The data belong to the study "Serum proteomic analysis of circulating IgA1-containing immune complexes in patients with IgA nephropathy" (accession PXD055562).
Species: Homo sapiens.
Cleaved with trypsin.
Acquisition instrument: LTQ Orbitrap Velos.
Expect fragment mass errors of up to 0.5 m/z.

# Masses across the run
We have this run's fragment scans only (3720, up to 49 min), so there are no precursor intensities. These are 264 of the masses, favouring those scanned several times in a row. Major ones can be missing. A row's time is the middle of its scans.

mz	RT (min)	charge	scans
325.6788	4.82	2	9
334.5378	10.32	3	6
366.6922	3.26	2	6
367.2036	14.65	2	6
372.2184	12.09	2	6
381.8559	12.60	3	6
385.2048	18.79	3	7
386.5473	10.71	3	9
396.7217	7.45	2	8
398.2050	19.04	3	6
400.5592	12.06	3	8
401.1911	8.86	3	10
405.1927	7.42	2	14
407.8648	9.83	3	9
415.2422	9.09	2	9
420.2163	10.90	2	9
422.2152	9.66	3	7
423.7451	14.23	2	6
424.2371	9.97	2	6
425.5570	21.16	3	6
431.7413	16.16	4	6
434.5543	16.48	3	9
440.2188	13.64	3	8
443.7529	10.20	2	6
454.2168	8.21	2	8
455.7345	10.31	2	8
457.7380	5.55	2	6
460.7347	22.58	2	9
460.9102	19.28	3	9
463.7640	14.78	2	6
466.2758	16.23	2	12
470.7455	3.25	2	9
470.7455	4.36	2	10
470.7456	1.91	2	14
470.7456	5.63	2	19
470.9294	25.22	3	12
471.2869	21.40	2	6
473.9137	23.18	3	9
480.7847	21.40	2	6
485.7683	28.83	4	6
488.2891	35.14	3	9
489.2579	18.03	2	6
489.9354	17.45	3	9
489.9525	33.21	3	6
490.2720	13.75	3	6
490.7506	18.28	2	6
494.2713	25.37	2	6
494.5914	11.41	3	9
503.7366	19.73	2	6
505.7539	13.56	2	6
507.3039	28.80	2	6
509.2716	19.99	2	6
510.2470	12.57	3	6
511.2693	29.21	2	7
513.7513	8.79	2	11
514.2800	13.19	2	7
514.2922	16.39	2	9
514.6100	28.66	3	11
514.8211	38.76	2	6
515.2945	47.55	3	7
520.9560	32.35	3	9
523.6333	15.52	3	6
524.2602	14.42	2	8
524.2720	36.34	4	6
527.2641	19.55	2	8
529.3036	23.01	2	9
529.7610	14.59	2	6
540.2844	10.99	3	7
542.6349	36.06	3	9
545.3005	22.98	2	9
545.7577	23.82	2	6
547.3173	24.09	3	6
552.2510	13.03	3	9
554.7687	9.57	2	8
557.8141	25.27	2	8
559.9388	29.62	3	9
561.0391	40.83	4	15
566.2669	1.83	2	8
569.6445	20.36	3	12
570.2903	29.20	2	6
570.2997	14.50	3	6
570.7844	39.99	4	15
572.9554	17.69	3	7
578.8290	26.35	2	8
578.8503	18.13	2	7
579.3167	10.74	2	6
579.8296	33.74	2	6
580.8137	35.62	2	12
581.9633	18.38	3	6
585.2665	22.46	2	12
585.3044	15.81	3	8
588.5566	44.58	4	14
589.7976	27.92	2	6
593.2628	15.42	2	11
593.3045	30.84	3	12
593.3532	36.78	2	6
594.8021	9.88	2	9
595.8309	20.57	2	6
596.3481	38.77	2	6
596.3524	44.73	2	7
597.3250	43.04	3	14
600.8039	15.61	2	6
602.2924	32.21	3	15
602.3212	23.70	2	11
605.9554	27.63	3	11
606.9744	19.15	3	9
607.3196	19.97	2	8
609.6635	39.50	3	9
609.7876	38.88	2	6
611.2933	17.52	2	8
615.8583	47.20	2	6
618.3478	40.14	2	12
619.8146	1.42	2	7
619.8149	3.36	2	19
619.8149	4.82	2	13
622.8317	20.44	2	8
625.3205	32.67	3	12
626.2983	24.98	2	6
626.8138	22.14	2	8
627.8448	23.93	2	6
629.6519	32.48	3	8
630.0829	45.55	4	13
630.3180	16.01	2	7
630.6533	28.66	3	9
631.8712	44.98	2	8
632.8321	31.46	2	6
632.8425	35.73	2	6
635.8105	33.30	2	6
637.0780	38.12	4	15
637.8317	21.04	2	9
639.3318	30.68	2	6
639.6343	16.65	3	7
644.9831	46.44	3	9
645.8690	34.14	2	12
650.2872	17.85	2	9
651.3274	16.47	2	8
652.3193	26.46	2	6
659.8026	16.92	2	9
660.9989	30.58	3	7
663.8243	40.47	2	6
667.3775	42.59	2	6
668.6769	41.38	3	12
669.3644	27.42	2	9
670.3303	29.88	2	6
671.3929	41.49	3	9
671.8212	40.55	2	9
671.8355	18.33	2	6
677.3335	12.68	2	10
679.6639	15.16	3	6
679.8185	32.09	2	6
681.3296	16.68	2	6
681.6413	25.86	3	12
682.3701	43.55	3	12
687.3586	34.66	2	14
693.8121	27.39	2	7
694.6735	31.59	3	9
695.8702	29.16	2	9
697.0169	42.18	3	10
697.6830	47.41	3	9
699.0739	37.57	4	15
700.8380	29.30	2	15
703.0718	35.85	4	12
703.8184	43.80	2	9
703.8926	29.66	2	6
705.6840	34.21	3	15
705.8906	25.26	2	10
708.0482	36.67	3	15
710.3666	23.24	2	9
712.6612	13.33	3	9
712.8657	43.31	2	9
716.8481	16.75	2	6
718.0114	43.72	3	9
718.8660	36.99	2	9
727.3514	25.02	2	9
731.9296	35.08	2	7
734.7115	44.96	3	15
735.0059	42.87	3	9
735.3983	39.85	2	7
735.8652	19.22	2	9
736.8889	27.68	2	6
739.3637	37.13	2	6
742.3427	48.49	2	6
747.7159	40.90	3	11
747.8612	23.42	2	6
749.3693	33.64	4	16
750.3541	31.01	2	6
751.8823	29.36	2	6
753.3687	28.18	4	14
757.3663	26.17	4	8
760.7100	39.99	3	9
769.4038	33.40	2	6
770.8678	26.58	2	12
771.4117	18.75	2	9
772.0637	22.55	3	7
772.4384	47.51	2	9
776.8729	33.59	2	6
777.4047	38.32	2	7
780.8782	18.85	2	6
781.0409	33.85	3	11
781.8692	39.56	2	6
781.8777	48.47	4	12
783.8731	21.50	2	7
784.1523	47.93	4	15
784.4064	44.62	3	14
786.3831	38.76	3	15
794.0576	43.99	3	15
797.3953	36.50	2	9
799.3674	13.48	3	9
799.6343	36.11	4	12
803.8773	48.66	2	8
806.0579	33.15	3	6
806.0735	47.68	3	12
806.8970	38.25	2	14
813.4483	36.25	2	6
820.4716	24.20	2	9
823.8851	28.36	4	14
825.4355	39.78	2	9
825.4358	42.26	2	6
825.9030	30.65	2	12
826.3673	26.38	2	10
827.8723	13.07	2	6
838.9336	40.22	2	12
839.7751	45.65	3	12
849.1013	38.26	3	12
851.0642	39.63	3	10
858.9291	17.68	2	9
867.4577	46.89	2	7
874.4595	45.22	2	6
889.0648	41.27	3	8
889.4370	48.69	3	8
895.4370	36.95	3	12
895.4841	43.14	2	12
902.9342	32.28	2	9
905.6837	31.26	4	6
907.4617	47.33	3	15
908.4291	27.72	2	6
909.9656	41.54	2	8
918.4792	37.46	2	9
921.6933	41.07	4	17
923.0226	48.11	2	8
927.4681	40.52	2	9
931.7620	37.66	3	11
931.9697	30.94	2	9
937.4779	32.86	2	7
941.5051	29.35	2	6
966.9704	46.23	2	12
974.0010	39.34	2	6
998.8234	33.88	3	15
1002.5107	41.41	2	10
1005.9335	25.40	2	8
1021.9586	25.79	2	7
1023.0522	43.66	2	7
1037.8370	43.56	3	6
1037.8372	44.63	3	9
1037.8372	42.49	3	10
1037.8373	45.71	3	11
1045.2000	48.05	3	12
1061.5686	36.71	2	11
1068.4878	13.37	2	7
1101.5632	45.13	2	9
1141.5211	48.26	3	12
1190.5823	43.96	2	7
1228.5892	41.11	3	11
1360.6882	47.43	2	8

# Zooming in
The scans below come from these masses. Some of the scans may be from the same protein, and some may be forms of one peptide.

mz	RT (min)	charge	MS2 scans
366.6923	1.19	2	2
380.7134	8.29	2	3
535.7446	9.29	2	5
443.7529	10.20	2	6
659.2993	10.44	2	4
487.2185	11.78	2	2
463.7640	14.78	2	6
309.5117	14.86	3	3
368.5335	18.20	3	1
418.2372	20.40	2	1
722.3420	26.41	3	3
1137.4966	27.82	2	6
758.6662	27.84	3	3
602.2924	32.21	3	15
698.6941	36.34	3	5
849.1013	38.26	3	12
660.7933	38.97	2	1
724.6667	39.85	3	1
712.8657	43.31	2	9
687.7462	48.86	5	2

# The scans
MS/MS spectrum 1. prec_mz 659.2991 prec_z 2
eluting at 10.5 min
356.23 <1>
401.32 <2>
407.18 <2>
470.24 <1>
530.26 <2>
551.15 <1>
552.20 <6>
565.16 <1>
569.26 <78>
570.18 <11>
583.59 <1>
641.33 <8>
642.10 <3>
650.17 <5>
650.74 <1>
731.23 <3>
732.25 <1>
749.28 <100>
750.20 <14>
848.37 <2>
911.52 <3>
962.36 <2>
Likeliest peptide: VQQNVPSGTDTGD, probability 90%
From: Apolipoprotein L1 (APOL1, O14791)
Assignments: {"356.23": "b3", "407.18": "y4", "470.24": "b4", "552.20": "b5-NH3", "569.26": "b5", "570.18": "b5 isotope", "650.17": "parent-H2O^2+", "731.23": "y8-H2O", "732.25": "y8-H2O isotope", "749.28": "y8", "750.20": "y8 isotope", "848.37": "y9", "911.52": "b9"}

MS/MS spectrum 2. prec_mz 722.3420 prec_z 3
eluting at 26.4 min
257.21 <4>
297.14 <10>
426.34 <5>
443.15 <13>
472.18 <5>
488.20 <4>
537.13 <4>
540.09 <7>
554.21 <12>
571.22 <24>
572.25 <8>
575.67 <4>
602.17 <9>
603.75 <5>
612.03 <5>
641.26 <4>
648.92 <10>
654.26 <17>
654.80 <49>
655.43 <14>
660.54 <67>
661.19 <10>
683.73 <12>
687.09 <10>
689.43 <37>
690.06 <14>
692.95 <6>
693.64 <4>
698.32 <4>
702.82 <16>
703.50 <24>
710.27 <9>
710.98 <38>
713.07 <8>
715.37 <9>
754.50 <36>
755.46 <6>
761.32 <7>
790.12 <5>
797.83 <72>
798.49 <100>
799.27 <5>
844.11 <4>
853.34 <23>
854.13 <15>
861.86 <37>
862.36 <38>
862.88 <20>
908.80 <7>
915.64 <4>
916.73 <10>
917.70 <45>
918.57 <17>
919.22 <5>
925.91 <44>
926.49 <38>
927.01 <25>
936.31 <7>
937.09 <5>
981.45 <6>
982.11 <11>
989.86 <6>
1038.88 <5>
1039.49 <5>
Likeliest peptide: VSQQQSCPTCSTSLLNGHFK, probability 99%
From: Inter-alpha-trypsin inhibitor heavy chain H1 (ITIH1, P19827)
Assignments: {"297.14": "b3-H2O", "443.15": "b4", "488.20": "y4", "554.21": "b5-NH3", "571.22": "b5", "572.25": "b5 isotope", "602.17": "y5", "603.75": "y11^2+", "641.26": "b6-NH3", "654.80": "y12^2+", "660.54": "y18^3+ or b13-H2O^2+", "689.43": "y19^3+", "698.32": "y6-NH3", "702.82": "y13^2+", "715.37": "y6", "754.50": "y14^2+", "761.32": "b7", "797.83": "y15^2+", "862.36": "y16^2+", "915.64": "y8", "925.91": "y17^2+"}

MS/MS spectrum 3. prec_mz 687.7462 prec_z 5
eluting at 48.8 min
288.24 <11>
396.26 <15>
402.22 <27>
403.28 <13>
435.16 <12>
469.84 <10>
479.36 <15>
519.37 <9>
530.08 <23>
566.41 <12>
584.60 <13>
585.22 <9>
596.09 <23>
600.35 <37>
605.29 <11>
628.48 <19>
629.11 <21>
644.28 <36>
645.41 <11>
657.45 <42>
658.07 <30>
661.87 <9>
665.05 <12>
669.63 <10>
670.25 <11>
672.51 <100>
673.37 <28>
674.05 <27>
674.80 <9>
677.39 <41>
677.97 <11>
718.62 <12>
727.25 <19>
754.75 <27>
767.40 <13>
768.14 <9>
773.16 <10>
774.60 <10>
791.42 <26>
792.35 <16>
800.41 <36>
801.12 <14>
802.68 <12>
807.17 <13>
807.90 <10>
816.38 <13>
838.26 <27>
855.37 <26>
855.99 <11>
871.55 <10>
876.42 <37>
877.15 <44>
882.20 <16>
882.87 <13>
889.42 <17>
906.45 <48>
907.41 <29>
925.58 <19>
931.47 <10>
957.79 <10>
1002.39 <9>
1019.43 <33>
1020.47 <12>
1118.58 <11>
Likeliest peptide: QTVEAM(+15.99)KTILDDLRAEDHFSVIDFNQNIR, probability 90%
From: Inter-alpha-trypsin inhibitor heavy chain H2 (ITIH2, P19823)
Assignments: {"288.24": "y2", "396.26": "y6^2+", "402.22": "y3", "566.41": "b10^2+", "644.28": "y5", "645.41": "y5 isotope", "791.42": "y6", "792.35": "y6 isotope", "816.38": "b14^2+", "889.42": "y7-NH3", "906.45": "y7", "907.41": "y7 isotope", "1019.43": "y8", "1020.47": "y8 isotope", "1118.58": "y9"}

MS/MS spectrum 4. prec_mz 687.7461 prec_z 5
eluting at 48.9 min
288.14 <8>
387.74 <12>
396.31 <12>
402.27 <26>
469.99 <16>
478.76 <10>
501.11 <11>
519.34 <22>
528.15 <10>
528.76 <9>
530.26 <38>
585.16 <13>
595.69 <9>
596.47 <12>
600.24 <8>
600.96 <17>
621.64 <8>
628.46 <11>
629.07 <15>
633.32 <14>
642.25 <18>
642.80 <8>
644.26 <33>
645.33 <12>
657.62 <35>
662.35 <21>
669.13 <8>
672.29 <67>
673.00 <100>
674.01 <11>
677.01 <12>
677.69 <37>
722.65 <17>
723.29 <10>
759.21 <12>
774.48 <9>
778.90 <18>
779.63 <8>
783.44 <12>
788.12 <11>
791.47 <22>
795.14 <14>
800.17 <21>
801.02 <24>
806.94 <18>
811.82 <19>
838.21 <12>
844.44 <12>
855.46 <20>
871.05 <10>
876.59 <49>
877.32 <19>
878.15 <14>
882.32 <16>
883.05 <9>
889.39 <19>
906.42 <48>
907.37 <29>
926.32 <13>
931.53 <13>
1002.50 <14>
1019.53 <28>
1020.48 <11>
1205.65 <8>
The same precursor as scan 3 and at about the same time. Shared peaks include scan 3's y2, y3, y5, y6, y6^2+, y7 and y8.
Likeliest peptide: QTVEAM(+15.99)KTILDDLRAEDHFSVIDFNQNIR, probability 80% or QTVEAMKTILDDLRAEDH(+15.99)FSVIDFNQNIR, probability 10%
From: Inter-alpha-trypsin inhibitor heavy chain H2 (ITIH2, P19823)
Assignments (best match): {"288.14": "y2", "396.31": "y6^2+", "402.27": "y3", "530.26": "y4", "644.26": "y5", "645.33": "y5 isotope", "677.01": "y11^2+", "791.47": "y6", "889.39": "y7-NH3", "906.42": "y7", "907.37": "y7 isotope", "1002.50": "y8-NH3", "1019.53": "y8", "1020.48": "y8 isotope", "1205.65": "y10"}

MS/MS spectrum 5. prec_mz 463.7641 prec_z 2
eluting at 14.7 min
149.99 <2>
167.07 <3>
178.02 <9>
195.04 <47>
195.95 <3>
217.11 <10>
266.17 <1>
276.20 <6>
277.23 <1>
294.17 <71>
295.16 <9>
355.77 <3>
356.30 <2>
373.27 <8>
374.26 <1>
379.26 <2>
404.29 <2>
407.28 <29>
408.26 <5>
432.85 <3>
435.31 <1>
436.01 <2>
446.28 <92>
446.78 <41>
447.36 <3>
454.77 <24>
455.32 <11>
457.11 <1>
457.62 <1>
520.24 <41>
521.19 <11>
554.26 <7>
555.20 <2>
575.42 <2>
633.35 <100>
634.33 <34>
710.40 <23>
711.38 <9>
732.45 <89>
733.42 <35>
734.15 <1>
Likeliest peptide: GHVLFRPT, probability 99%
From: Inter-alpha-trypsin inhibitor heavy chain H1 (ITIH1, P19827)
Assignments: {"167.07": "a2", "178.02": "b2-NH3", "195.04": "b2", "217.11": "y2", "266.17": "a3", "276.20": "b3-H2O", "294.17": "b3", "355.77": "b6^2+", "373.27": "y3", "374.26": "y3 isotope", "407.28": "b4", "408.26": "b4 isotope", "454.77": "parent-H2O^2+", "520.24": "y4", "521.19": "y4 isotope", "554.26": "b5", "555.20": "b5 isotope", "633.35": "y5", "634.33": "y5 isotope", "710.40": "b6", "711.38": "b6 isotope", "732.45": "y6", "733.42": "y6 isotope"}

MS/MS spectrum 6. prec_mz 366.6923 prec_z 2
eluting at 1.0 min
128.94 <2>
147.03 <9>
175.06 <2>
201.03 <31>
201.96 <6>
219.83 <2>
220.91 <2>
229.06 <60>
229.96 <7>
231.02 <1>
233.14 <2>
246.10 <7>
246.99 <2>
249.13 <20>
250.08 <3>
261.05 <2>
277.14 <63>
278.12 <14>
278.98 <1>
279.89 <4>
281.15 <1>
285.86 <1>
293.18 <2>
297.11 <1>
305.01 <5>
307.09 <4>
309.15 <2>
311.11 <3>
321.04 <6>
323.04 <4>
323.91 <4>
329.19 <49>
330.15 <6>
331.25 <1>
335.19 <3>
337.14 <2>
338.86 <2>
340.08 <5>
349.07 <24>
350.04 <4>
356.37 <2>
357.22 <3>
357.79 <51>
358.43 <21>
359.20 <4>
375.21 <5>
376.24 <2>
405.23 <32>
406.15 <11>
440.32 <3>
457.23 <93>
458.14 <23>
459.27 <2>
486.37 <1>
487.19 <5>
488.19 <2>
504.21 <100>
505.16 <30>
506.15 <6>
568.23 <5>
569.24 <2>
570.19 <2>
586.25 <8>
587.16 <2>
Likeliest peptide: no reliable match

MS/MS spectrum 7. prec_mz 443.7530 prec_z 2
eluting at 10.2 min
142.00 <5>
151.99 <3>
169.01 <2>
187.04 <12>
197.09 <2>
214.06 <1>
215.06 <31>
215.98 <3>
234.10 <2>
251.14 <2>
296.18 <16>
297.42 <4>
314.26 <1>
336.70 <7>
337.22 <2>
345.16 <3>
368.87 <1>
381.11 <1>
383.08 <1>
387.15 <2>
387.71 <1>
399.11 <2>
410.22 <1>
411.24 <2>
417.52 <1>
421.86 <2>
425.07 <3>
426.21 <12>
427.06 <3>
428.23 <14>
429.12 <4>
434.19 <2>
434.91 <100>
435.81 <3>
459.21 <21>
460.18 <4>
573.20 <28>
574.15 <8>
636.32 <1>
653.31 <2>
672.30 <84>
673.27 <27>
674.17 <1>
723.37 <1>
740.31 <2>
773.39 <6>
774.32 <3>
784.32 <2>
Likeliest peptide: LTVNPQSK, probability 99%
From: Inter-alpha-trypsin inhibitor heavy chain H1 (ITIH1, P19827)
Assignments: {"187.04": "a2", "197.09": "b2-H2O", "215.06": "b2", "234.10": "y2", "296.18": "b3-H2O", "336.70": "y6^2+", "345.16": "y3-NH3", "428.23": "b4", "429.12": "b4 isotope", "434.91": "parent-H2O^2+", "459.21": "y4", "460.18": "y4 isotope", "573.20": "y5", "574.15": "y5 isotope", "653.31": "b6", "672.30": "y6", "673.27": "y6 isotope", "740.31": "b7", "773.39": "y7", "774.32": "y7 isotope"}

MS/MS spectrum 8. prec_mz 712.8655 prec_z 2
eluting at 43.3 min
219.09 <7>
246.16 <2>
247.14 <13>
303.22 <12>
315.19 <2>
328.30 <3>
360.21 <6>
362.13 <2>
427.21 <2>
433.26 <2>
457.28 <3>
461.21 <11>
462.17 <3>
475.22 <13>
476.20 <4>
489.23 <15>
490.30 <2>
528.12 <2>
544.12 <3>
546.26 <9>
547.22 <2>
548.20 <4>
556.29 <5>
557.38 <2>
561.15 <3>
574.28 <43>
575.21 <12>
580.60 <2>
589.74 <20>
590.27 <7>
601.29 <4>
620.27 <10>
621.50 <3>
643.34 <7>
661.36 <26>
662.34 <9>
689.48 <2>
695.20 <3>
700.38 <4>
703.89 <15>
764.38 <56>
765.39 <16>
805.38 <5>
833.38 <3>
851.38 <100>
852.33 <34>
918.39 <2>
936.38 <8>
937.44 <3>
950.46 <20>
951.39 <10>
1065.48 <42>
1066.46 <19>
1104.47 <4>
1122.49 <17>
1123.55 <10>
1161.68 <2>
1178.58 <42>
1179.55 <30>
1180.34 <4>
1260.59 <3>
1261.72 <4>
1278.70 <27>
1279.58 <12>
Likeliest peptide: FVIDVSGSMWGVK, probability 99%
From: Inter-alpha-trypsin inhibitor heavy chain H2 (ITIH2, P19823)
Assignments: {"219.09": "a2", "246.16": "y2", "247.14": "b2", "303.22": "y3", "360.21": "b3", "457.28": "b4-H2O", "475.22": "b4", "476.20": "b4 isotope", "489.23": "y4", "490.30": "y4 isotope", "546.26": "a5", "556.29": "b5-H2O", "557.38": "b5-H2O isotope", "574.28": "b5", "575.21": "b5 isotope", "589.74": "y11^2+", "620.27": "y5", "643.34": "b6-H2O", "661.36": "b6", "662.34": "b6 isotope", "700.38": "b7-H2O", "703.89": "parent-H2O^2+", "764.38": "y7", "765.39": "y7 isotope", "805.38": "b8", "833.38": "y8-H2O", "851.38": "y8", "852.33": "y8 isotope", "918.39": "b9-H2O", "936.38": "b9", "937.44": "b9 isotope", "950.46": "y9", "951.39": "y9 isotope", "1065.48": "y10", "1066.46": "y10 isotope", "1104.47": "b10-H2O", "1122.49": "b10", "1123.55": "b10 isotope", "1178.58": "y11", "1278.70": "b12", "1279.58": "b12 isotope"}

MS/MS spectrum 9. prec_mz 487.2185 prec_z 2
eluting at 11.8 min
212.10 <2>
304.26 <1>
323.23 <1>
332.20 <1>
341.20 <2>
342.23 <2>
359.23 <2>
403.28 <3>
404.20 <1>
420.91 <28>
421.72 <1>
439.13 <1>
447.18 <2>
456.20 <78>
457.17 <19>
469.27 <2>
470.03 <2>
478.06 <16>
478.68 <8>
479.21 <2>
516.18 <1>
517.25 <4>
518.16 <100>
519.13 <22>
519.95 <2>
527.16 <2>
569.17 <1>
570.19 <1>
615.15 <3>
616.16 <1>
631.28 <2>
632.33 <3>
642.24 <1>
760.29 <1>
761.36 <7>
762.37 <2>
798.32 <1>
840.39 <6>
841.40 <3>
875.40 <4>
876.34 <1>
Likeliest peptide: M(+15.99)LADAPPQD, probability 99%
From: Inter-alpha-trypsin inhibitor heavy chain H2 (ITIH2, P19823)
Assignments: {"359.23": "y3", "447.18": "b4", "456.20": "y4", "457.17": "y4 isotope", "478.06": "parent-H2O^2+", "518.16": "b5", "519.13": "b5 isotope", "527.16": "y5", "615.15": "b6", "616.16": "b6 isotope", "840.39": "b8", "841.40": "b8 isotope"}

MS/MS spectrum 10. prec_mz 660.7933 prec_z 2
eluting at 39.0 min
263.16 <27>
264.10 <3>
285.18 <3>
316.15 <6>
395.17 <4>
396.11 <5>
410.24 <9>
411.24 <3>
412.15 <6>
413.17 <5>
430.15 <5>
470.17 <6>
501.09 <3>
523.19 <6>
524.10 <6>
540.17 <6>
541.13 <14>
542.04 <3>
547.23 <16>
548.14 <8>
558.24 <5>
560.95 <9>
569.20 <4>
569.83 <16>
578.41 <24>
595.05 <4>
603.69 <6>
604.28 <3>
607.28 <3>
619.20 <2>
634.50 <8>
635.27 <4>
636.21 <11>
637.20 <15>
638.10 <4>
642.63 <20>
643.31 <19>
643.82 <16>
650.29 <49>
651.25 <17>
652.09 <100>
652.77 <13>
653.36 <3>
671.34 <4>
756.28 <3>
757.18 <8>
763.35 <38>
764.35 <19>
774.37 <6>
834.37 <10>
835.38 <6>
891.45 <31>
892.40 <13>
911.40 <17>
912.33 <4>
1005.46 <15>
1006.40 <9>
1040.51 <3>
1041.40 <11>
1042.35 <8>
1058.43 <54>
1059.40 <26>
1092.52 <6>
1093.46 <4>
Likeliest peptide: GGNSNGALCHFPF, probability 99%
From: Fibronectin (FN1, P02751)
Assignments: {"263.16": "y2", "316.15": "b4", "410.24": "y3", "411.24": "y3 isotope", "412.15": "b5-H2O", "430.15": "b5", "470.17": "b6-NH3", "540.17": "b7-H2O", "541.13": "b7-NH3", "542.04": "b7-NH3 isotope", "547.23": "y4", "558.24": "b7", "578.41": "b12^2+", "643.31": "a8", "650.29": "y5", "651.25": "y5 isotope", "652.09": "parent-H2O^2+", "652.77": "parent-NH3^2+", "653.36": "b8-H2O", "671.34": "b8", "756.28": "b9-H2O", "763.35": "y6", "764.35": "y6 isotope", "774.37": "b9", "834.37": "y7", "835.38": "y7 isotope", "891.45": "y8", "892.40": "y8 isotope", "911.40": "b10", "912.33": "b10 isotope", "1005.46": "y9", "1006.40": "y9 isotope", "1040.51": "b11-H2O", "1041.40": "b11-NH3", "1042.35": "b11-NH3 isotope", "1058.43": "b11", "1059.40": "b11 isotope", "1092.52": "y10", "1093.46": "y10 isotope"}

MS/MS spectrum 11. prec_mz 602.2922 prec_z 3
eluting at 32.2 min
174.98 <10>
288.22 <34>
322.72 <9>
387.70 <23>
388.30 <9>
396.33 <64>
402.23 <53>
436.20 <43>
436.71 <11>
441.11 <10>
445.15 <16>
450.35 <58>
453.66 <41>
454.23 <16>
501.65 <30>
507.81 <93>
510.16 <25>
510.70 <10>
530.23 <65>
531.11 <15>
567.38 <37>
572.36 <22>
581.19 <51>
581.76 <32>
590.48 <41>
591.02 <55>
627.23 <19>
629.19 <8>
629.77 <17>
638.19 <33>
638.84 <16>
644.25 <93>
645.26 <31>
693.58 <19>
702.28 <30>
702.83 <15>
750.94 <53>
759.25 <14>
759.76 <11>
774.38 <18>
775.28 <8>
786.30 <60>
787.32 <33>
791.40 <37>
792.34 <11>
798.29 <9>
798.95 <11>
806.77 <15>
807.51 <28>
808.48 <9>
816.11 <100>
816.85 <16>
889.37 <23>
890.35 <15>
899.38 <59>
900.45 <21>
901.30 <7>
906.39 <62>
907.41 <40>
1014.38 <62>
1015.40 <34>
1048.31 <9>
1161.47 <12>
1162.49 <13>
Compared with scan 3, this peptide measures about 1629.84 Da lighter. Recurring here: scan 3's y2, y3, y5, y6, y6^2+ and y7.
Likeliest peptide: AEDHFSVIDFNQNIR, probability 99%
From: Inter-alpha-trypsin inhibitor heavy chain H2 (ITIH2, P19823)
Assignments: {"174.98": "y1", "288.22": "y2", "322.72": "y5^2+", "396.33": "y6^2+", "402.23": "y3", "450.35": "b8^2+", "453.66": "y7^2+", "507.81": "b9^2+", "510.16": "y8^2+", "530.23": "y4", "531.11": "y4 isotope", "572.36": "b10-H2O^2+", "581.19": "b10^2+", "627.23": "y5-NH3", "629.77": "b11-NH3^2+ or b11-H2O^2+", "638.19": "b11^2+", "644.25": "y5", "645.26": "y5 isotope", "702.28": "b12^2+", "759.25": "b13^2+", "774.38": "y6-NH3", "775.28": "y6-NH3 isotope", "786.30": "b7", "787.32": "b7 isotope", "791.40": "y6", "792.34": "y6 isotope", "816.11": "b14^2+", "889.37": "y7-NH3", "890.35": "y7-NH3 isotope", "899.38": "b8", "900.45": "b8 isotope", "906.39": "y7", "907.41": "y7 isotope", "1014.38": "b9", "1015.40": "b9 isotope", "1161.47": "b10"}

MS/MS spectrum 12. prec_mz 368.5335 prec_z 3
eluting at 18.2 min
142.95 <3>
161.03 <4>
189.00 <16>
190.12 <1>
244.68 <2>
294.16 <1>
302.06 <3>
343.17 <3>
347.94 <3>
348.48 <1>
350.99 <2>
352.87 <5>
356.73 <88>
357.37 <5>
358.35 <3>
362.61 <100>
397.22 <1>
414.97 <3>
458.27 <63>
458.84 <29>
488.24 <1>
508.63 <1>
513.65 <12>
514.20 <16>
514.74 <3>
Likeliest peptide: STSLLNGHFK, probability 99%
From: Inter-alpha-trypsin inhibitor heavy chain H1 (ITIH1, P19827)
Assignments: {"161.03": "a2", "189.00": "b2", "362.61": "parent-H2O^3+", "414.97": "y7^2+", "458.27": "y8^2+"}

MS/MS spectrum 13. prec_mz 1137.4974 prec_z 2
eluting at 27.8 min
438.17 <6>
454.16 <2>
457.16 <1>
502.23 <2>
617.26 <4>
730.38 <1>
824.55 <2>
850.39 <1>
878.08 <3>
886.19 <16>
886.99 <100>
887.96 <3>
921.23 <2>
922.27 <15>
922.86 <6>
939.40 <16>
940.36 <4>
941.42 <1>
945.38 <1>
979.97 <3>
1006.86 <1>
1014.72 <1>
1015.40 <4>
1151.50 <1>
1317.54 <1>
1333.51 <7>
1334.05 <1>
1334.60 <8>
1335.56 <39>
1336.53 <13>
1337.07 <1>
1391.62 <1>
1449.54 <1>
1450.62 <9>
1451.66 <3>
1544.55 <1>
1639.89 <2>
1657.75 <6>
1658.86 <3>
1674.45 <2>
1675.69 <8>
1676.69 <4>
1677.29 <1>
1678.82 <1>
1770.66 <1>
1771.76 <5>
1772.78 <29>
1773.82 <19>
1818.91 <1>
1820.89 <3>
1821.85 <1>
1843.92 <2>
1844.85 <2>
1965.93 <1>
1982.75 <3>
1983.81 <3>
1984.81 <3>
Likeliest peptide: MLADAPPQDPSCCSGALYYGSK, probability 99%
From: Inter-alpha-trypsin inhibitor heavy chain H2 (ITIH2, P19823)
Assignments: {"454.16": "y4", "502.23": "b5", "617.26": "y5", "730.38": "y6", "878.08": "y17-H2O^2+", "886.99": "y17^2+", "922.86": "y18^2+", "939.40": "b9", "940.36": "b9 isotope", "979.97": "y19^2+", "1015.40": "y20^2+", "1317.54": "y13-H2O", "1335.56": "y13", "1336.53": "y13 isotope", "1450.62": "y14", "1451.66": "y14 isotope", "1675.69": "y16", "1676.69": "y16 isotope", "1772.78": "y17", "1773.82": "y17 isotope", "1820.89": "b18", "1821.85": "b18 isotope", "1843.92": "y18", "1844.85": "y18 isotope", "1983.81": "b19", "1984.81": "b19 isotope"}

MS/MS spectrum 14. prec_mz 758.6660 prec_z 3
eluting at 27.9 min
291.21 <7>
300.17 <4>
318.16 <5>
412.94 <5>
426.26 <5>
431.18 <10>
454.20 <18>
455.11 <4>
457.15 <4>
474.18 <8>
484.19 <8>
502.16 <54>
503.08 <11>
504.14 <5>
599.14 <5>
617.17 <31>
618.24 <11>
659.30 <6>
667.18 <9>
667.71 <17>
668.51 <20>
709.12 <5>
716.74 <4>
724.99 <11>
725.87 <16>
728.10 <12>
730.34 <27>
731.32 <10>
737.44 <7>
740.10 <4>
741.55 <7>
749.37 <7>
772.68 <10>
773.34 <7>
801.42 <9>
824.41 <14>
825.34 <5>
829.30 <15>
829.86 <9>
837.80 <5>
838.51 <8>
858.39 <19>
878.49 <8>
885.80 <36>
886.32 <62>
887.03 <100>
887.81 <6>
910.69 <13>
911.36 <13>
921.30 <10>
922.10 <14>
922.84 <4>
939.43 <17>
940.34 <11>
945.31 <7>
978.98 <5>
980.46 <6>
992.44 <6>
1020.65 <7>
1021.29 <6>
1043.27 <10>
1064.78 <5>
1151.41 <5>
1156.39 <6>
The same neutral mass as scan 13, at another charge and at about the same time. Recurring here: scan 13's b5, b9, y4, y5, y6 and y17^2+.
Likeliest peptide: MLADAPPQDPSCCSGALYYGSK, probability 99%
From: Inter-alpha-trypsin inhibitor heavy chain H2 (ITIH2, P19823)
Assignments: {"291.21": "y3", "431.18": "b4", "454.20": "y4", "455.11": "y4 isotope", "474.18": "a5", "484.19": "b5-H2O", "502.16": "b5", "503.08": "b5 isotope", "617.17": "y5", "618.24": "y5 isotope", "659.30": "y13-H2O^2+", "668.51": "y13^2+", "716.74": "y14-H2O^2+", "725.87": "y14^2+", "730.34": "y6", "731.32": "y6 isotope", "737.44": "b15^2+", "772.68": "b16^2+", "801.42": "y7", "824.41": "b8", "825.34": "b8 isotope", "829.30": "b17^2+ or y16-H2O^2+", "838.51": "y16^2+", "858.39": "y8", "887.03": "y17^2+", "911.36": "a9 or b18^2+", "921.30": "b9-H2O", "939.43": "b9", "940.34": "b9 isotope", "945.31": "y9", "992.44": "b19^2+", "1151.41": "y11"}

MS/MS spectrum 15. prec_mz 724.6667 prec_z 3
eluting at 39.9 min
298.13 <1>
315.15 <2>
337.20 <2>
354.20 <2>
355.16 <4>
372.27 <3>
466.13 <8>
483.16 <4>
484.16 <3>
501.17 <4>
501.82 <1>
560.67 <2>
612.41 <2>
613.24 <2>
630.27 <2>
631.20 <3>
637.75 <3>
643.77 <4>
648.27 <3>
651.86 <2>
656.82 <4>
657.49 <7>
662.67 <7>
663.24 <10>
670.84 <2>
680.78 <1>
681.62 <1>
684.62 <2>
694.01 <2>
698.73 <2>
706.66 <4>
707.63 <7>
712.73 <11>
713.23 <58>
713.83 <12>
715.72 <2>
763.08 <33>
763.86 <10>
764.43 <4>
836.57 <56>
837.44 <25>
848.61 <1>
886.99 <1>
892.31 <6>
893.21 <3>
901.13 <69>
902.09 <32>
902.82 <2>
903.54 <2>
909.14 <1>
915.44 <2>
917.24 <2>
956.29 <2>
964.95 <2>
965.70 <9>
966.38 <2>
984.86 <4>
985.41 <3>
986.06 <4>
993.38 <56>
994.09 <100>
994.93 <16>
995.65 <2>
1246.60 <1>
Likeliest peptide: GEGQEFSITCLVDEEEMKK, probability 90%
From: Inter-alpha-trypsin inhibitor heavy chain H1 (ITIH1, P19827)
Assignments: {"354.20": "b4-H2O", "355.16": "b4-NH3", "372.27": "b4", "466.13": "b9-H2O^2+", "483.16": "b5-H2O", "501.17": "b5", "612.41": "y10^2+", "630.27": "b6-H2O", "631.20": "b6-NH3", "648.27": "b6", "663.24": "y11^2+", "763.08": "y13^2+", "836.57": "y14^2+", "901.13": "y15^2+", "964.95": "y16^2+", "993.38": "y17^2+"}

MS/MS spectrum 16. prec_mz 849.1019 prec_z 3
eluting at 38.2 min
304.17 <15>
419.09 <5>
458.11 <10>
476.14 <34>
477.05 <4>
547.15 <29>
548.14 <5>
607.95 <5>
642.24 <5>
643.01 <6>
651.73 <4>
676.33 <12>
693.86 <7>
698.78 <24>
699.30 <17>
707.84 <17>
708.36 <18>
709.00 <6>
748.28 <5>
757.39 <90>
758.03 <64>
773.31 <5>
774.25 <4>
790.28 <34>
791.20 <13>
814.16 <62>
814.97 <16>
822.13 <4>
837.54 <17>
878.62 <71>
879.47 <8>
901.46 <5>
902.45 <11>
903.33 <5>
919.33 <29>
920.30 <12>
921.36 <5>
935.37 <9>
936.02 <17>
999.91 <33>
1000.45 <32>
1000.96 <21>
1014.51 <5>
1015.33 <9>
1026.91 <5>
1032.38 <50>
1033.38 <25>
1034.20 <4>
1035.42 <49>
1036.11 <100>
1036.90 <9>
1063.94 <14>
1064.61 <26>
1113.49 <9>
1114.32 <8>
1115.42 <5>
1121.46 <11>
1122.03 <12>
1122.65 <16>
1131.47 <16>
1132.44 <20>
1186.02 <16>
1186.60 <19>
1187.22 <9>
Likeliest peptide: GVKIEFDEDDGPITVADAWRALK, probability 90%
From: E3 ubiquitin-protein ligase RNF19B (RNF19B, Q6ZMZ0)
Assignments: {"643.01": "b12-H2O^2+", "651.73": "b12^2+", "699.30": "y13^2+ or b13-H2O^2+", "708.36": "b13^2+", "757.39": "y14^2+", "814.16": "y15^2+", "878.62": "y16^2+", "1131.47": "b10-NH3 or y20^2+"}

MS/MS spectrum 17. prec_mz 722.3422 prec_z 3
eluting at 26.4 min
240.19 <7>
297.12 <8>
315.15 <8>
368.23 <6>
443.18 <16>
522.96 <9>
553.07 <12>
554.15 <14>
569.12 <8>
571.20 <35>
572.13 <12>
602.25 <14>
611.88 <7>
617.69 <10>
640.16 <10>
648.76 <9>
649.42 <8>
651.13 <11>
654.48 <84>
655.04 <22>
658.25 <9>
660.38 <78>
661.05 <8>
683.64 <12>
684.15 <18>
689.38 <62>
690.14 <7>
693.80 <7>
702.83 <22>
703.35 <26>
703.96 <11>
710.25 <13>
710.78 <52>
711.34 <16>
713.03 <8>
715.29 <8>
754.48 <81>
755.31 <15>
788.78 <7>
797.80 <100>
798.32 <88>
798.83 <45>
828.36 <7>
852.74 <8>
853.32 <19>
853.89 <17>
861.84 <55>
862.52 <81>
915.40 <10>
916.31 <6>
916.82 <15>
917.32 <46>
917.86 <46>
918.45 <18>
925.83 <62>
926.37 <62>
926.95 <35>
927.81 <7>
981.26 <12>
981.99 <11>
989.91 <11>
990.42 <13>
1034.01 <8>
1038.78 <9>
Same precursor as scan 2 and at about the same time. Recurring here: that scan's y5, y6, y8, y12^2+, y14^2+, y15^2+, y17^2+ and y19^3+.
Likeliest peptide: VSQQQSCPTCSTSLLNGHFK, probability 99%
From: Inter-alpha-trypsin inhibitor heavy chain H1 (ITIH1, P19827)
Assignments: {"297.12": "b3-H2O", "315.15": "b3", "443.18": "b4", "522.96": "b10-H2O^2+", "571.20": "b5", "572.13": "b5 isotope", "602.25": "y5", "654.48": "y12^2+", "658.25": "b6", "660.38": "b13-H2O^2+ or y18^3+", "689.38": "y19^3+", "693.80": "y13-H2O^2+", "703.35": "y13^2+", "715.29": "y6", "754.48": "y14^2+", "788.78": "y15-H2O^2+", "797.80": "y15^2+", "828.36": "y7", "861.84": "y16^2+", "915.40": "y8", "916.31": "y8 isotope", "925.83": "y17^2+", "990.42": "y18^2+"}

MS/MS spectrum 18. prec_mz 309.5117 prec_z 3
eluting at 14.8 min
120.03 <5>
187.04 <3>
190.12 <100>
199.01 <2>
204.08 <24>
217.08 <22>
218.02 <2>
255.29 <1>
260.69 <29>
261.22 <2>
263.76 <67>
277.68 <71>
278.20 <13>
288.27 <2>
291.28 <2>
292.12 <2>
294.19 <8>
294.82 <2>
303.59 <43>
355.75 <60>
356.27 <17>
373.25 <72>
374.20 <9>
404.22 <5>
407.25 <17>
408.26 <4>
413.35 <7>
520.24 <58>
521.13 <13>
Same neutral mass as scan 5, at another charge and at about the same time. Recurring here: that scan's b3, b4, b6^2+, y2, y3 and y4.
Likeliest peptide: GHVLFRPT, probability 99%
From: Inter-alpha-trypsin inhibitor heavy chain H1 (ITIH1, P19827)
Assignments: {"187.04": "y3^2+", "204.08": "b4^2+", "217.08": "y2", "260.69": "y4^2+", "277.68": "b5^2+", "294.19": "b3", "303.59": "parent-H2O^3+", "355.75": "b6^2+", "373.25": "y3", "374.20": "y3 isotope", "404.22": "b7^2+", "407.25": "b4", "408.26": "b4 isotope", "520.24": "y4", "521.13": "y4 isotope"}

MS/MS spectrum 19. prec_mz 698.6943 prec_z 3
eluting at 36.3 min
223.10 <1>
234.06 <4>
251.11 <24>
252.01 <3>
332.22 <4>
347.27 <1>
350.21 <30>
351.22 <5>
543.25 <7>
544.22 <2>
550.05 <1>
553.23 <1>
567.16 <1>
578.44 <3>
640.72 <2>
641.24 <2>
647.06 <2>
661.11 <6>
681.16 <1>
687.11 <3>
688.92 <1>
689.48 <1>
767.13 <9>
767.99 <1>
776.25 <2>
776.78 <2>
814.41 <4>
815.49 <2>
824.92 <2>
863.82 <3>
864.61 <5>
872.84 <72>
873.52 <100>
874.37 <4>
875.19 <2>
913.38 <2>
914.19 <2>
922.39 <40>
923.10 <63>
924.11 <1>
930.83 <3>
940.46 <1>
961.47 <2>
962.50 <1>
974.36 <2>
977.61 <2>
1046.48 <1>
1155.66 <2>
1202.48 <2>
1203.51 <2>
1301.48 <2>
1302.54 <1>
Likeliest peptide: M(+15.99)TTSGALFPSLVPGSRGASNK, probability 90%
From: Proteasomal ubiquitin receptor ADRM1 (ADRM1, Q16186)
Assignments: {"332.22": "b3-H2O", "350.21": "b3", "351.22": "b3 isotope", "543.25": "y11^2+", "776.25": "y8", "872.84": "y18^2+", "873.52": "y9", "874.37": "y9 isotope", "922.39": "b9", "923.10": "y19^2+"}

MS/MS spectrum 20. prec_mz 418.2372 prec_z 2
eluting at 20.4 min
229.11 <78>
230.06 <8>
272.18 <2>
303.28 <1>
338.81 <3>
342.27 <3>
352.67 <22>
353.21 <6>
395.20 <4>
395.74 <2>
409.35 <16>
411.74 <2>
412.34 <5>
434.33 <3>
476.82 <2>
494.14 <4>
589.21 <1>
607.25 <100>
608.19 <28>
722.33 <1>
Likeliest peptide: LDFSVVR, probability 30% or another sequence or form, probability 70%
From: Highly divergent homeobox (HDX, Q7Z353), if the peptide is right
Assignments: {"229.11": "b2", "352.67": "y6-H2O^2+", "409.35": "parent-H2O^2+", "607.25": "y5", "608.19": "y5 isotope"}

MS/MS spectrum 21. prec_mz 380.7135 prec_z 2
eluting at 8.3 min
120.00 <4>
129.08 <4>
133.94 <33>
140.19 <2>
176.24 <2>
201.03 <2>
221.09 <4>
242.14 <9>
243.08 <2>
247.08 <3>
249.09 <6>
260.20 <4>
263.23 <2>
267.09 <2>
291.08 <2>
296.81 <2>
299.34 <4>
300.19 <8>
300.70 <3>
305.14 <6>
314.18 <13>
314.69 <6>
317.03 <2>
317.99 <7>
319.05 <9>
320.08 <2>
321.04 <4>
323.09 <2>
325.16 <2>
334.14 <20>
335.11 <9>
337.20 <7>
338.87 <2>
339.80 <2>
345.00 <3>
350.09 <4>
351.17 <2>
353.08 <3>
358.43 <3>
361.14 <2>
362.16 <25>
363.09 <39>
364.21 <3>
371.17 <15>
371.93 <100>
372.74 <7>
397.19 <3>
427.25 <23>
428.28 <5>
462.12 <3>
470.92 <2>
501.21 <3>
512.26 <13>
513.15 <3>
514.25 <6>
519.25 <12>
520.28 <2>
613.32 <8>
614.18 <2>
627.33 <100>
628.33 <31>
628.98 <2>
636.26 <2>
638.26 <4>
Likeliest peptide: KLGQSLD, probability 95%
From: Kininogen-1 (KNG1, P01042)
Assignments: {"133.94": "y1", "242.14": "b2", "247.08": "y2", "314.18": "b6^2+", "334.14": "y3", "371.93": "parent-H2O^2+", "427.25": "b4", "428.28": "b4 isotope", "462.12": "y4", "501.21": "y5-H2O", "514.25": "b5", "519.25": "y5", "520.28": "y5 isotope", "627.33": "b6", "628.33": "b6 isotope"}

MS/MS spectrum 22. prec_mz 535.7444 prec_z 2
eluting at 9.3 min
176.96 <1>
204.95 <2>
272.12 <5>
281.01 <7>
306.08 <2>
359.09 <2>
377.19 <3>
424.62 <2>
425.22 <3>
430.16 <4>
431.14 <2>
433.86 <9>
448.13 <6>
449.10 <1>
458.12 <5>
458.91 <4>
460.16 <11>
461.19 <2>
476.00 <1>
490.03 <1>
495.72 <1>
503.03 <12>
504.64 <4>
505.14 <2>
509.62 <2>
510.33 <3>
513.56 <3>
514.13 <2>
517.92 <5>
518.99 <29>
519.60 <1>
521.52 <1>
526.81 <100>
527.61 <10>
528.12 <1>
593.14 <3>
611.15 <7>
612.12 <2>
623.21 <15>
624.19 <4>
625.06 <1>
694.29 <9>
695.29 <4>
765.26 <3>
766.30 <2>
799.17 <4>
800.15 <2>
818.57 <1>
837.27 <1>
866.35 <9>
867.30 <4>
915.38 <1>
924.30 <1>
Likeliest peptide: TCTAAYPESK, probability 99%
From: Immunoglobulin heavy constant alpha 1 (IGHA1, P01876)
Assignments: {"359.09": "b4-H2O", "377.19": "b4", "430.16": "b5-H2O", "433.86": "y8^2+", "448.13": "b5", "449.10": "b5 isotope", "460.16": "y4", "461.19": "y4 isotope", "526.81": "parent-H2O^2+", "593.14": "b6-H2O", "611.15": "b6", "612.12": "b6 isotope", "623.21": "y5", "624.19": "y5 isotope", "694.29": "y6", "695.29": "y6 isotope", "765.26": "y7", "837.27": "b8", "866.35": "y8", "867.30": "y8 isotope", "924.30": "b9"}

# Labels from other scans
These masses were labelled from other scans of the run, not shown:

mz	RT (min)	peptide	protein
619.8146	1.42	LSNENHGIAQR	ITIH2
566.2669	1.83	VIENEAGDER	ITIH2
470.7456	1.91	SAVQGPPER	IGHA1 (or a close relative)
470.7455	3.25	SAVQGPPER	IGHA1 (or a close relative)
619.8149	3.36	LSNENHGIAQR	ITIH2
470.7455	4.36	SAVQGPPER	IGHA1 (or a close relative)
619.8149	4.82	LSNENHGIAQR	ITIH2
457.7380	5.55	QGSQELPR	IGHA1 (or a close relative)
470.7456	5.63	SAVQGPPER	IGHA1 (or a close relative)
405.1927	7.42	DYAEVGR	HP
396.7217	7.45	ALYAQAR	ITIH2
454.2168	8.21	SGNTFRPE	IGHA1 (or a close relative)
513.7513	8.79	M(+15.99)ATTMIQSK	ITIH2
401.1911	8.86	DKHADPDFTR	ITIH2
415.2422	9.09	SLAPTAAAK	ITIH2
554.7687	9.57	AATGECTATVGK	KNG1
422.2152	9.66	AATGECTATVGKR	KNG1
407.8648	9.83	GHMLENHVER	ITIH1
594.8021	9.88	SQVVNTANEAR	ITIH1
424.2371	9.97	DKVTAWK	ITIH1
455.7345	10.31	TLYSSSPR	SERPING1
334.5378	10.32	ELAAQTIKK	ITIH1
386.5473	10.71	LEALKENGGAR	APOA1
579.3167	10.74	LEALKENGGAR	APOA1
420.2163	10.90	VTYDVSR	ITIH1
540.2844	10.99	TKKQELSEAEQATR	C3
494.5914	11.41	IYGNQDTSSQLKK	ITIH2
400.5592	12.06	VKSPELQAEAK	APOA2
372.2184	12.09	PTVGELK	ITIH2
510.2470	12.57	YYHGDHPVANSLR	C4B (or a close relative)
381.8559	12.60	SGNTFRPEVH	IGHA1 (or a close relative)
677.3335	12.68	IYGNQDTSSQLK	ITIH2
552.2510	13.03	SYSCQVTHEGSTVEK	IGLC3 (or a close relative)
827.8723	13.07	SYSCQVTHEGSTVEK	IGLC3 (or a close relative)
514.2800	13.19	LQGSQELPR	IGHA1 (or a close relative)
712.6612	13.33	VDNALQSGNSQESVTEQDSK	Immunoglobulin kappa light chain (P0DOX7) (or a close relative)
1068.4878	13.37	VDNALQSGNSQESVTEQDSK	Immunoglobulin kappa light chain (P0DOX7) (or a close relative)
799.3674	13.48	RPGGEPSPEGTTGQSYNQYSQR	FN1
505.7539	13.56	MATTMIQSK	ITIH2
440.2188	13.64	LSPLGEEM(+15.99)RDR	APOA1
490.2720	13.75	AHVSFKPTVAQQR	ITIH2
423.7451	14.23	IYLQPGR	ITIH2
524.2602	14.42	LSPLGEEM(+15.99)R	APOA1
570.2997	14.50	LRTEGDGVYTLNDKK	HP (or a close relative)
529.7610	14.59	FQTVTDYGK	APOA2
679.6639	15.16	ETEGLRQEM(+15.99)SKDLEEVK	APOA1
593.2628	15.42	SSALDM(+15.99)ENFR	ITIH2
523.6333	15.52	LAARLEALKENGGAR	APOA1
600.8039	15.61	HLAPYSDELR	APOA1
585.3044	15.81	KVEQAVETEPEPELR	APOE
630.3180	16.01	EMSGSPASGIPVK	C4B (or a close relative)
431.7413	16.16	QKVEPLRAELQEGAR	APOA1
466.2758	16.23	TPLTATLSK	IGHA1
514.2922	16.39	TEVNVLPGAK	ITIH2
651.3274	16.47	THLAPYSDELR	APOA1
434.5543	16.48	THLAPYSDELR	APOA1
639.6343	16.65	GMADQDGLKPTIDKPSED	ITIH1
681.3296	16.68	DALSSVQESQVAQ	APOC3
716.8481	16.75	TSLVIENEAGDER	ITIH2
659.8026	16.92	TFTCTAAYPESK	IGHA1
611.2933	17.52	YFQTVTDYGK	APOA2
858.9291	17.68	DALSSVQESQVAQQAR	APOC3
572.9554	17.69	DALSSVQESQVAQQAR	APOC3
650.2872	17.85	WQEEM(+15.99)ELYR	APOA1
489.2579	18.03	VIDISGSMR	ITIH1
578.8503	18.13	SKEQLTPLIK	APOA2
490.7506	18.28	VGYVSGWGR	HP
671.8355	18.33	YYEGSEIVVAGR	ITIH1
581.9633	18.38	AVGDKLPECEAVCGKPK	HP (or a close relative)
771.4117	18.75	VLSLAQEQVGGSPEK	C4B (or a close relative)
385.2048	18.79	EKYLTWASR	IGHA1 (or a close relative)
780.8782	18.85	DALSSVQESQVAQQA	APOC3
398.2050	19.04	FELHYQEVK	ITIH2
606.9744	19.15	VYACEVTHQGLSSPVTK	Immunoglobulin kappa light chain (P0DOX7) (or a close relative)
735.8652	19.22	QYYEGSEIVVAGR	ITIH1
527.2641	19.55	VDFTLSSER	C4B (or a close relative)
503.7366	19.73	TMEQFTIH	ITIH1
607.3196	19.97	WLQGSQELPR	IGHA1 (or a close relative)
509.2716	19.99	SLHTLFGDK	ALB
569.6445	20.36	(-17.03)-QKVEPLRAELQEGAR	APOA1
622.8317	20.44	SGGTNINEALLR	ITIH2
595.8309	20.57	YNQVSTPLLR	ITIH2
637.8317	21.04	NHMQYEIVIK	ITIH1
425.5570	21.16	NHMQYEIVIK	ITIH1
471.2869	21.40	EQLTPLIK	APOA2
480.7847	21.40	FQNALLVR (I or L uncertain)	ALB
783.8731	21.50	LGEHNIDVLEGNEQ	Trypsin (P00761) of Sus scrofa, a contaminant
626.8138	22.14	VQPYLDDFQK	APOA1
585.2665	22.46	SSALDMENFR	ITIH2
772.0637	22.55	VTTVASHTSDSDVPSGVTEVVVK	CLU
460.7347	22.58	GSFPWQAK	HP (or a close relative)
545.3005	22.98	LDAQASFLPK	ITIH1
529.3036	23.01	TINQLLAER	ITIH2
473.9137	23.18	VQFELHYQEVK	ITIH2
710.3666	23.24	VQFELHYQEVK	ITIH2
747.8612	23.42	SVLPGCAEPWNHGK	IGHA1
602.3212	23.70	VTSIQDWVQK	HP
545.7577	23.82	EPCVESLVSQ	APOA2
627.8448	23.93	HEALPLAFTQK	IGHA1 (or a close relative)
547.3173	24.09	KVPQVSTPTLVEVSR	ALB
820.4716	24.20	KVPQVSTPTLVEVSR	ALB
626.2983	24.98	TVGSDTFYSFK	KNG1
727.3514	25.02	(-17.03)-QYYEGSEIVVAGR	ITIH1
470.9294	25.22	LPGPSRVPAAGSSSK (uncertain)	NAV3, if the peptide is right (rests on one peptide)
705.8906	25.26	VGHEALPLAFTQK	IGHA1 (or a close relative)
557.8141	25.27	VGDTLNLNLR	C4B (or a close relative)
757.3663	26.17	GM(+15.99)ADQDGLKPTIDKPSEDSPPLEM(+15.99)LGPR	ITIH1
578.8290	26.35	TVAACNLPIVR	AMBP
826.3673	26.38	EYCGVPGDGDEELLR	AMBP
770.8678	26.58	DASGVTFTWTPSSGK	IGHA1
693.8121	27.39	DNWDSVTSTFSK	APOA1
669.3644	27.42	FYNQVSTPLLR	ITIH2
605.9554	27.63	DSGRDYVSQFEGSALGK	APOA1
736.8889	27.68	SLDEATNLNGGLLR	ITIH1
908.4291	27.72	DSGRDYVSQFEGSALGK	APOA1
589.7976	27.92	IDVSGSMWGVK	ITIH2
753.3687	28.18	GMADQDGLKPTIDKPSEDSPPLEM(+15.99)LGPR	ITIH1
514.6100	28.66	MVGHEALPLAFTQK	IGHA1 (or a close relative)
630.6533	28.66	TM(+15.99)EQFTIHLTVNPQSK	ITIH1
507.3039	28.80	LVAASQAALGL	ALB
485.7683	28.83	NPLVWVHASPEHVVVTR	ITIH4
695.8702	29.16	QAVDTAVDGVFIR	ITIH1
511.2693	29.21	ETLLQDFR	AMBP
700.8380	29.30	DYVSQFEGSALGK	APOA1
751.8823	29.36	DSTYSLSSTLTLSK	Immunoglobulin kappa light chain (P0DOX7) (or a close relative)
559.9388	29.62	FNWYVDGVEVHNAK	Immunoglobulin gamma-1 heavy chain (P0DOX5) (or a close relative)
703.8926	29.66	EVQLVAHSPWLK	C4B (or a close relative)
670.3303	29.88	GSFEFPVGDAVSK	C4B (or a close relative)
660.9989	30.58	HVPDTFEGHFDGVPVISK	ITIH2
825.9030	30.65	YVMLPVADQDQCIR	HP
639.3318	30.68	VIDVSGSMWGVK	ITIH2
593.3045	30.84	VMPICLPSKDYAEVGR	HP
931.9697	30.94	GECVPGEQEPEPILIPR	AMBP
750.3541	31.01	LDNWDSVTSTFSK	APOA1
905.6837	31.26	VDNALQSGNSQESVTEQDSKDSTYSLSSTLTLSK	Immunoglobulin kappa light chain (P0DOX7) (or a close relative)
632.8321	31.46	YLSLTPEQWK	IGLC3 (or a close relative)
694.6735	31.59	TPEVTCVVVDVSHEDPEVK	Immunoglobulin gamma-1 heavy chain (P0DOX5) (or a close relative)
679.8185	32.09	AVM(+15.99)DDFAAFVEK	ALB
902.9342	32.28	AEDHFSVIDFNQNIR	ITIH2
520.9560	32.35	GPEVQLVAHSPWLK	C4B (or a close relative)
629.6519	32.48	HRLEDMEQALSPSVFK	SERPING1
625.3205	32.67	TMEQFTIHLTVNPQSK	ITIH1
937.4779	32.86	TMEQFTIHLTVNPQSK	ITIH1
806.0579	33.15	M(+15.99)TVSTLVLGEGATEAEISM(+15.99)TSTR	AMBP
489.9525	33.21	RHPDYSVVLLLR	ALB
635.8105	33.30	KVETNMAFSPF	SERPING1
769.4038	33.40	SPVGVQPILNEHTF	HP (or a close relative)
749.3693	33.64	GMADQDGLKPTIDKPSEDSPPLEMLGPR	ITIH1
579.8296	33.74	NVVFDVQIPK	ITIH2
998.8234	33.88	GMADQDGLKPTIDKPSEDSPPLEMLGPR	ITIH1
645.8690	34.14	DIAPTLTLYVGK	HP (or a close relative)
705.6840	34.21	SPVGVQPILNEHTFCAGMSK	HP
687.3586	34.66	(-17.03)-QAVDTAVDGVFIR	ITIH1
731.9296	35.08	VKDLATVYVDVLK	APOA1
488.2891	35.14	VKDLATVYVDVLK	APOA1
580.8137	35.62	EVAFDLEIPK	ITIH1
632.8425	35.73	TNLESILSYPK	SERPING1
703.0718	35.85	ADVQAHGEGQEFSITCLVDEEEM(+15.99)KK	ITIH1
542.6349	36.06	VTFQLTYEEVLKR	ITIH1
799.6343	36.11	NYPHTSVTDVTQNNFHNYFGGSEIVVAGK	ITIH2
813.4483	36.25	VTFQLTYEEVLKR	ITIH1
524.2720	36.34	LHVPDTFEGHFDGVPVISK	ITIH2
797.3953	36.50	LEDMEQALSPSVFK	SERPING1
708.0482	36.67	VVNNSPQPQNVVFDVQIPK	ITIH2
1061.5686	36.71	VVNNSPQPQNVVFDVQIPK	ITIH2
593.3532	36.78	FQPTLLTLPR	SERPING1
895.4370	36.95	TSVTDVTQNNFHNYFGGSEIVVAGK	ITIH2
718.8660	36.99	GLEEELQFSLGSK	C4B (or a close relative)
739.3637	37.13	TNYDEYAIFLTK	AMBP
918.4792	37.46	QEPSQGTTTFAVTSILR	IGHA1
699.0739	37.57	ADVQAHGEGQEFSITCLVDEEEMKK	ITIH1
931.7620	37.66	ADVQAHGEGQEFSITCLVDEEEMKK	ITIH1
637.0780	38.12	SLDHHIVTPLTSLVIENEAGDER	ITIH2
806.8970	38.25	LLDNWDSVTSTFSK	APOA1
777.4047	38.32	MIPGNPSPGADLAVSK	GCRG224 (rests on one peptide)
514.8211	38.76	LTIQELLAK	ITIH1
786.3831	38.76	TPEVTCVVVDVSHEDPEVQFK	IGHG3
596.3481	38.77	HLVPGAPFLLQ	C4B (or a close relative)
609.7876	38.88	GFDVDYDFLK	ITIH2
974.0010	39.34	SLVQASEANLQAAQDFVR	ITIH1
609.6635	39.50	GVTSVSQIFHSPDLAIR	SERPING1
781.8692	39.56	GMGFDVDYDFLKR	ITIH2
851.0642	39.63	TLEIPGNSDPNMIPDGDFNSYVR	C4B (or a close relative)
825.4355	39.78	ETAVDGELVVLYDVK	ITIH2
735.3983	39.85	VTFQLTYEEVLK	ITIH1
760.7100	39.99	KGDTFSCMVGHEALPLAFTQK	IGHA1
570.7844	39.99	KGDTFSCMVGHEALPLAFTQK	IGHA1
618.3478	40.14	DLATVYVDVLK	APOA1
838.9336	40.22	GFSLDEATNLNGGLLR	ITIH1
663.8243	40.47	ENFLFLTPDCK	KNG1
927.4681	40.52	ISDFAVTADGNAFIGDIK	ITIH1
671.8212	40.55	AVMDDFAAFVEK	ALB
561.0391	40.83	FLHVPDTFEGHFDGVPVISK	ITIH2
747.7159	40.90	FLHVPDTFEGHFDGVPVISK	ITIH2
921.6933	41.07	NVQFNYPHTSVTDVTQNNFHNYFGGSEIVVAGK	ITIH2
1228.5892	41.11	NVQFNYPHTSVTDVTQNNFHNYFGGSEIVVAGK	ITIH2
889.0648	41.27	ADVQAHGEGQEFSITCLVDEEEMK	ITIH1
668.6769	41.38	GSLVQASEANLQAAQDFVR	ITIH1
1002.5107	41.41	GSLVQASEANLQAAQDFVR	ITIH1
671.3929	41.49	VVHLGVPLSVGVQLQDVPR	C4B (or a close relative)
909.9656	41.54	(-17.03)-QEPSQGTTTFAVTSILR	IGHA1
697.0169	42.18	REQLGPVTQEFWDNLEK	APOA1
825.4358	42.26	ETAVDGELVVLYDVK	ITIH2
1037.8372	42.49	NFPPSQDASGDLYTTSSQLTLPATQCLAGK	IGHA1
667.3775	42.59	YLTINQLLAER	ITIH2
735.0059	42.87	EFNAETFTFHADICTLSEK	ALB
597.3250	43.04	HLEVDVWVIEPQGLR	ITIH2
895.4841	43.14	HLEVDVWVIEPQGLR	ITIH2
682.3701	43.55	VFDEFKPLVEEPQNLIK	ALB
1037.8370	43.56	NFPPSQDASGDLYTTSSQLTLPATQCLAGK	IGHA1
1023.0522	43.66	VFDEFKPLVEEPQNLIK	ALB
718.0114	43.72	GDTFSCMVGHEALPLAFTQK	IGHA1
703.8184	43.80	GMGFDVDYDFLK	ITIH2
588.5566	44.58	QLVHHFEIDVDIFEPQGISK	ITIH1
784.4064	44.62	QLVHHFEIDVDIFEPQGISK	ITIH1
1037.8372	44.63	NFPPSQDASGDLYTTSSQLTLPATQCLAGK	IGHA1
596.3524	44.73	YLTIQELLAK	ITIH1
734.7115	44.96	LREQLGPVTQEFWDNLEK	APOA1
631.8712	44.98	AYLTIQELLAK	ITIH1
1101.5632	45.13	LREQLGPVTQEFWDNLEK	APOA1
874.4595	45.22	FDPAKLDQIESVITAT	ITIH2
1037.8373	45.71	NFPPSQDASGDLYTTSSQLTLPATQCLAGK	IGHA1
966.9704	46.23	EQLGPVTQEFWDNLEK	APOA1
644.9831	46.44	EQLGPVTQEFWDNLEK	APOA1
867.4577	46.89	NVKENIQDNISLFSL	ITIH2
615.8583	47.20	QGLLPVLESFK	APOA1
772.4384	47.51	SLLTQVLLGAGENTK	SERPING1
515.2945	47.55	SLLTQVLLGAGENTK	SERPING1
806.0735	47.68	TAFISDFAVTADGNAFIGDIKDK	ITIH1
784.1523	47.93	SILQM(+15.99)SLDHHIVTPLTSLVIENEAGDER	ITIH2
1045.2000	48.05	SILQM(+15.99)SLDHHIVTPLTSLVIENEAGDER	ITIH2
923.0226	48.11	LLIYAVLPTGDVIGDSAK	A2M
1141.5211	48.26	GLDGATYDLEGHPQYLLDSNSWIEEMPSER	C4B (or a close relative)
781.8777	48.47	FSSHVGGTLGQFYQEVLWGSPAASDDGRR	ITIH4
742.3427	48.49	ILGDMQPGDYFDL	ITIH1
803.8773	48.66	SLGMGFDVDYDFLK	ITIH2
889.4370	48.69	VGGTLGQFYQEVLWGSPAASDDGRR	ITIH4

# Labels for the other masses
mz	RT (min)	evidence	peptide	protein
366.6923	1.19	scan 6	unknown	-
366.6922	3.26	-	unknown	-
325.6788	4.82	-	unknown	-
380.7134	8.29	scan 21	KLGQSLD	KNG1
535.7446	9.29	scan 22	TCTAAYPESK	IGHA1
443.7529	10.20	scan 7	LTVNPQSK	ITIH1
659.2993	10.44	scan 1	VQQNVPSGTDTGD	APOL1
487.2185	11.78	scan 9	M(+15.99)LADAPPQD	ITIH2
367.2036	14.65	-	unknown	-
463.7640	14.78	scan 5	GHVLFRPT	ITIH1
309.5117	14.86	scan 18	GHVLFRPT	ITIH1
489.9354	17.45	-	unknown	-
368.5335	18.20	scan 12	STSLLNGHFK	ITIH1
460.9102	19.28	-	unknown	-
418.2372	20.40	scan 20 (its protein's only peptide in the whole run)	LDFSVVR (only a guess)	HDX, if the peptide is right (rests on one peptide)
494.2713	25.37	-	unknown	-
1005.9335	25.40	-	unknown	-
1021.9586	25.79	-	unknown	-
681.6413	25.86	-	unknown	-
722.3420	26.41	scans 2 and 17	VSQQQSCPTCSTSLLNGHFK	ITIH1
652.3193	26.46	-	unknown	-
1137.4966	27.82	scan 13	MLADAPPQDPSCCSGALYYGSK	ITIH2
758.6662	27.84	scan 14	MLADAPPQDPSCCSGALYYGSK	ITIH2
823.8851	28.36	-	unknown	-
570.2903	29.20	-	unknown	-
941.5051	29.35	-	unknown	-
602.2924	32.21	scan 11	AEDHFSVIDFNQNIR	ITIH2
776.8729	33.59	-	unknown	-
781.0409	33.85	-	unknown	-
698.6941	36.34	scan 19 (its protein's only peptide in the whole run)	M(+15.99)TTSGALFPSLVPGSRGASNK	ADRM1 (rests on one peptide)
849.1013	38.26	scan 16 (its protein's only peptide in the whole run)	GVKIEFDEDDGPITVADAWRALK	RNF19B (rests on one peptide)
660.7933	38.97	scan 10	GGNSNGALCHFPF	FN1
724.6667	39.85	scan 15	GEGQEFSITCLVDEEEMKK	ITIH1
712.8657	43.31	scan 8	FVIDVSGSMWGVK	ITIH2
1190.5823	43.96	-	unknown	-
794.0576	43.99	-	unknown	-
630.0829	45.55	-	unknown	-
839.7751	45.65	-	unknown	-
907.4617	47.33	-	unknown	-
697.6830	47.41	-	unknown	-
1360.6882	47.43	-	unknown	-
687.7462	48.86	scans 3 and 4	QTVEAM(+15.99)KTILDDLRAEDHFSVIDFNQNIR	ITIH2

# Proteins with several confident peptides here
- Scans 2, 5, 7, 12, 15, 17 and 18: 5 peptides of Inter-alpha-trypsin inhibitor heavy chain H1 (ITIH1, P19827). These scans cover residues 150-157, 230-257 and 531-549 of its 911 residues.
- Scans 3, 4, 8, 9, 11, 13 and 14: 5 peptides of Inter-alpha-trypsin inhibitor heavy chain H2 (ITIH2, P19823). These scans cover residues 313-325, 328-356 and 639-660 of its 946 residues.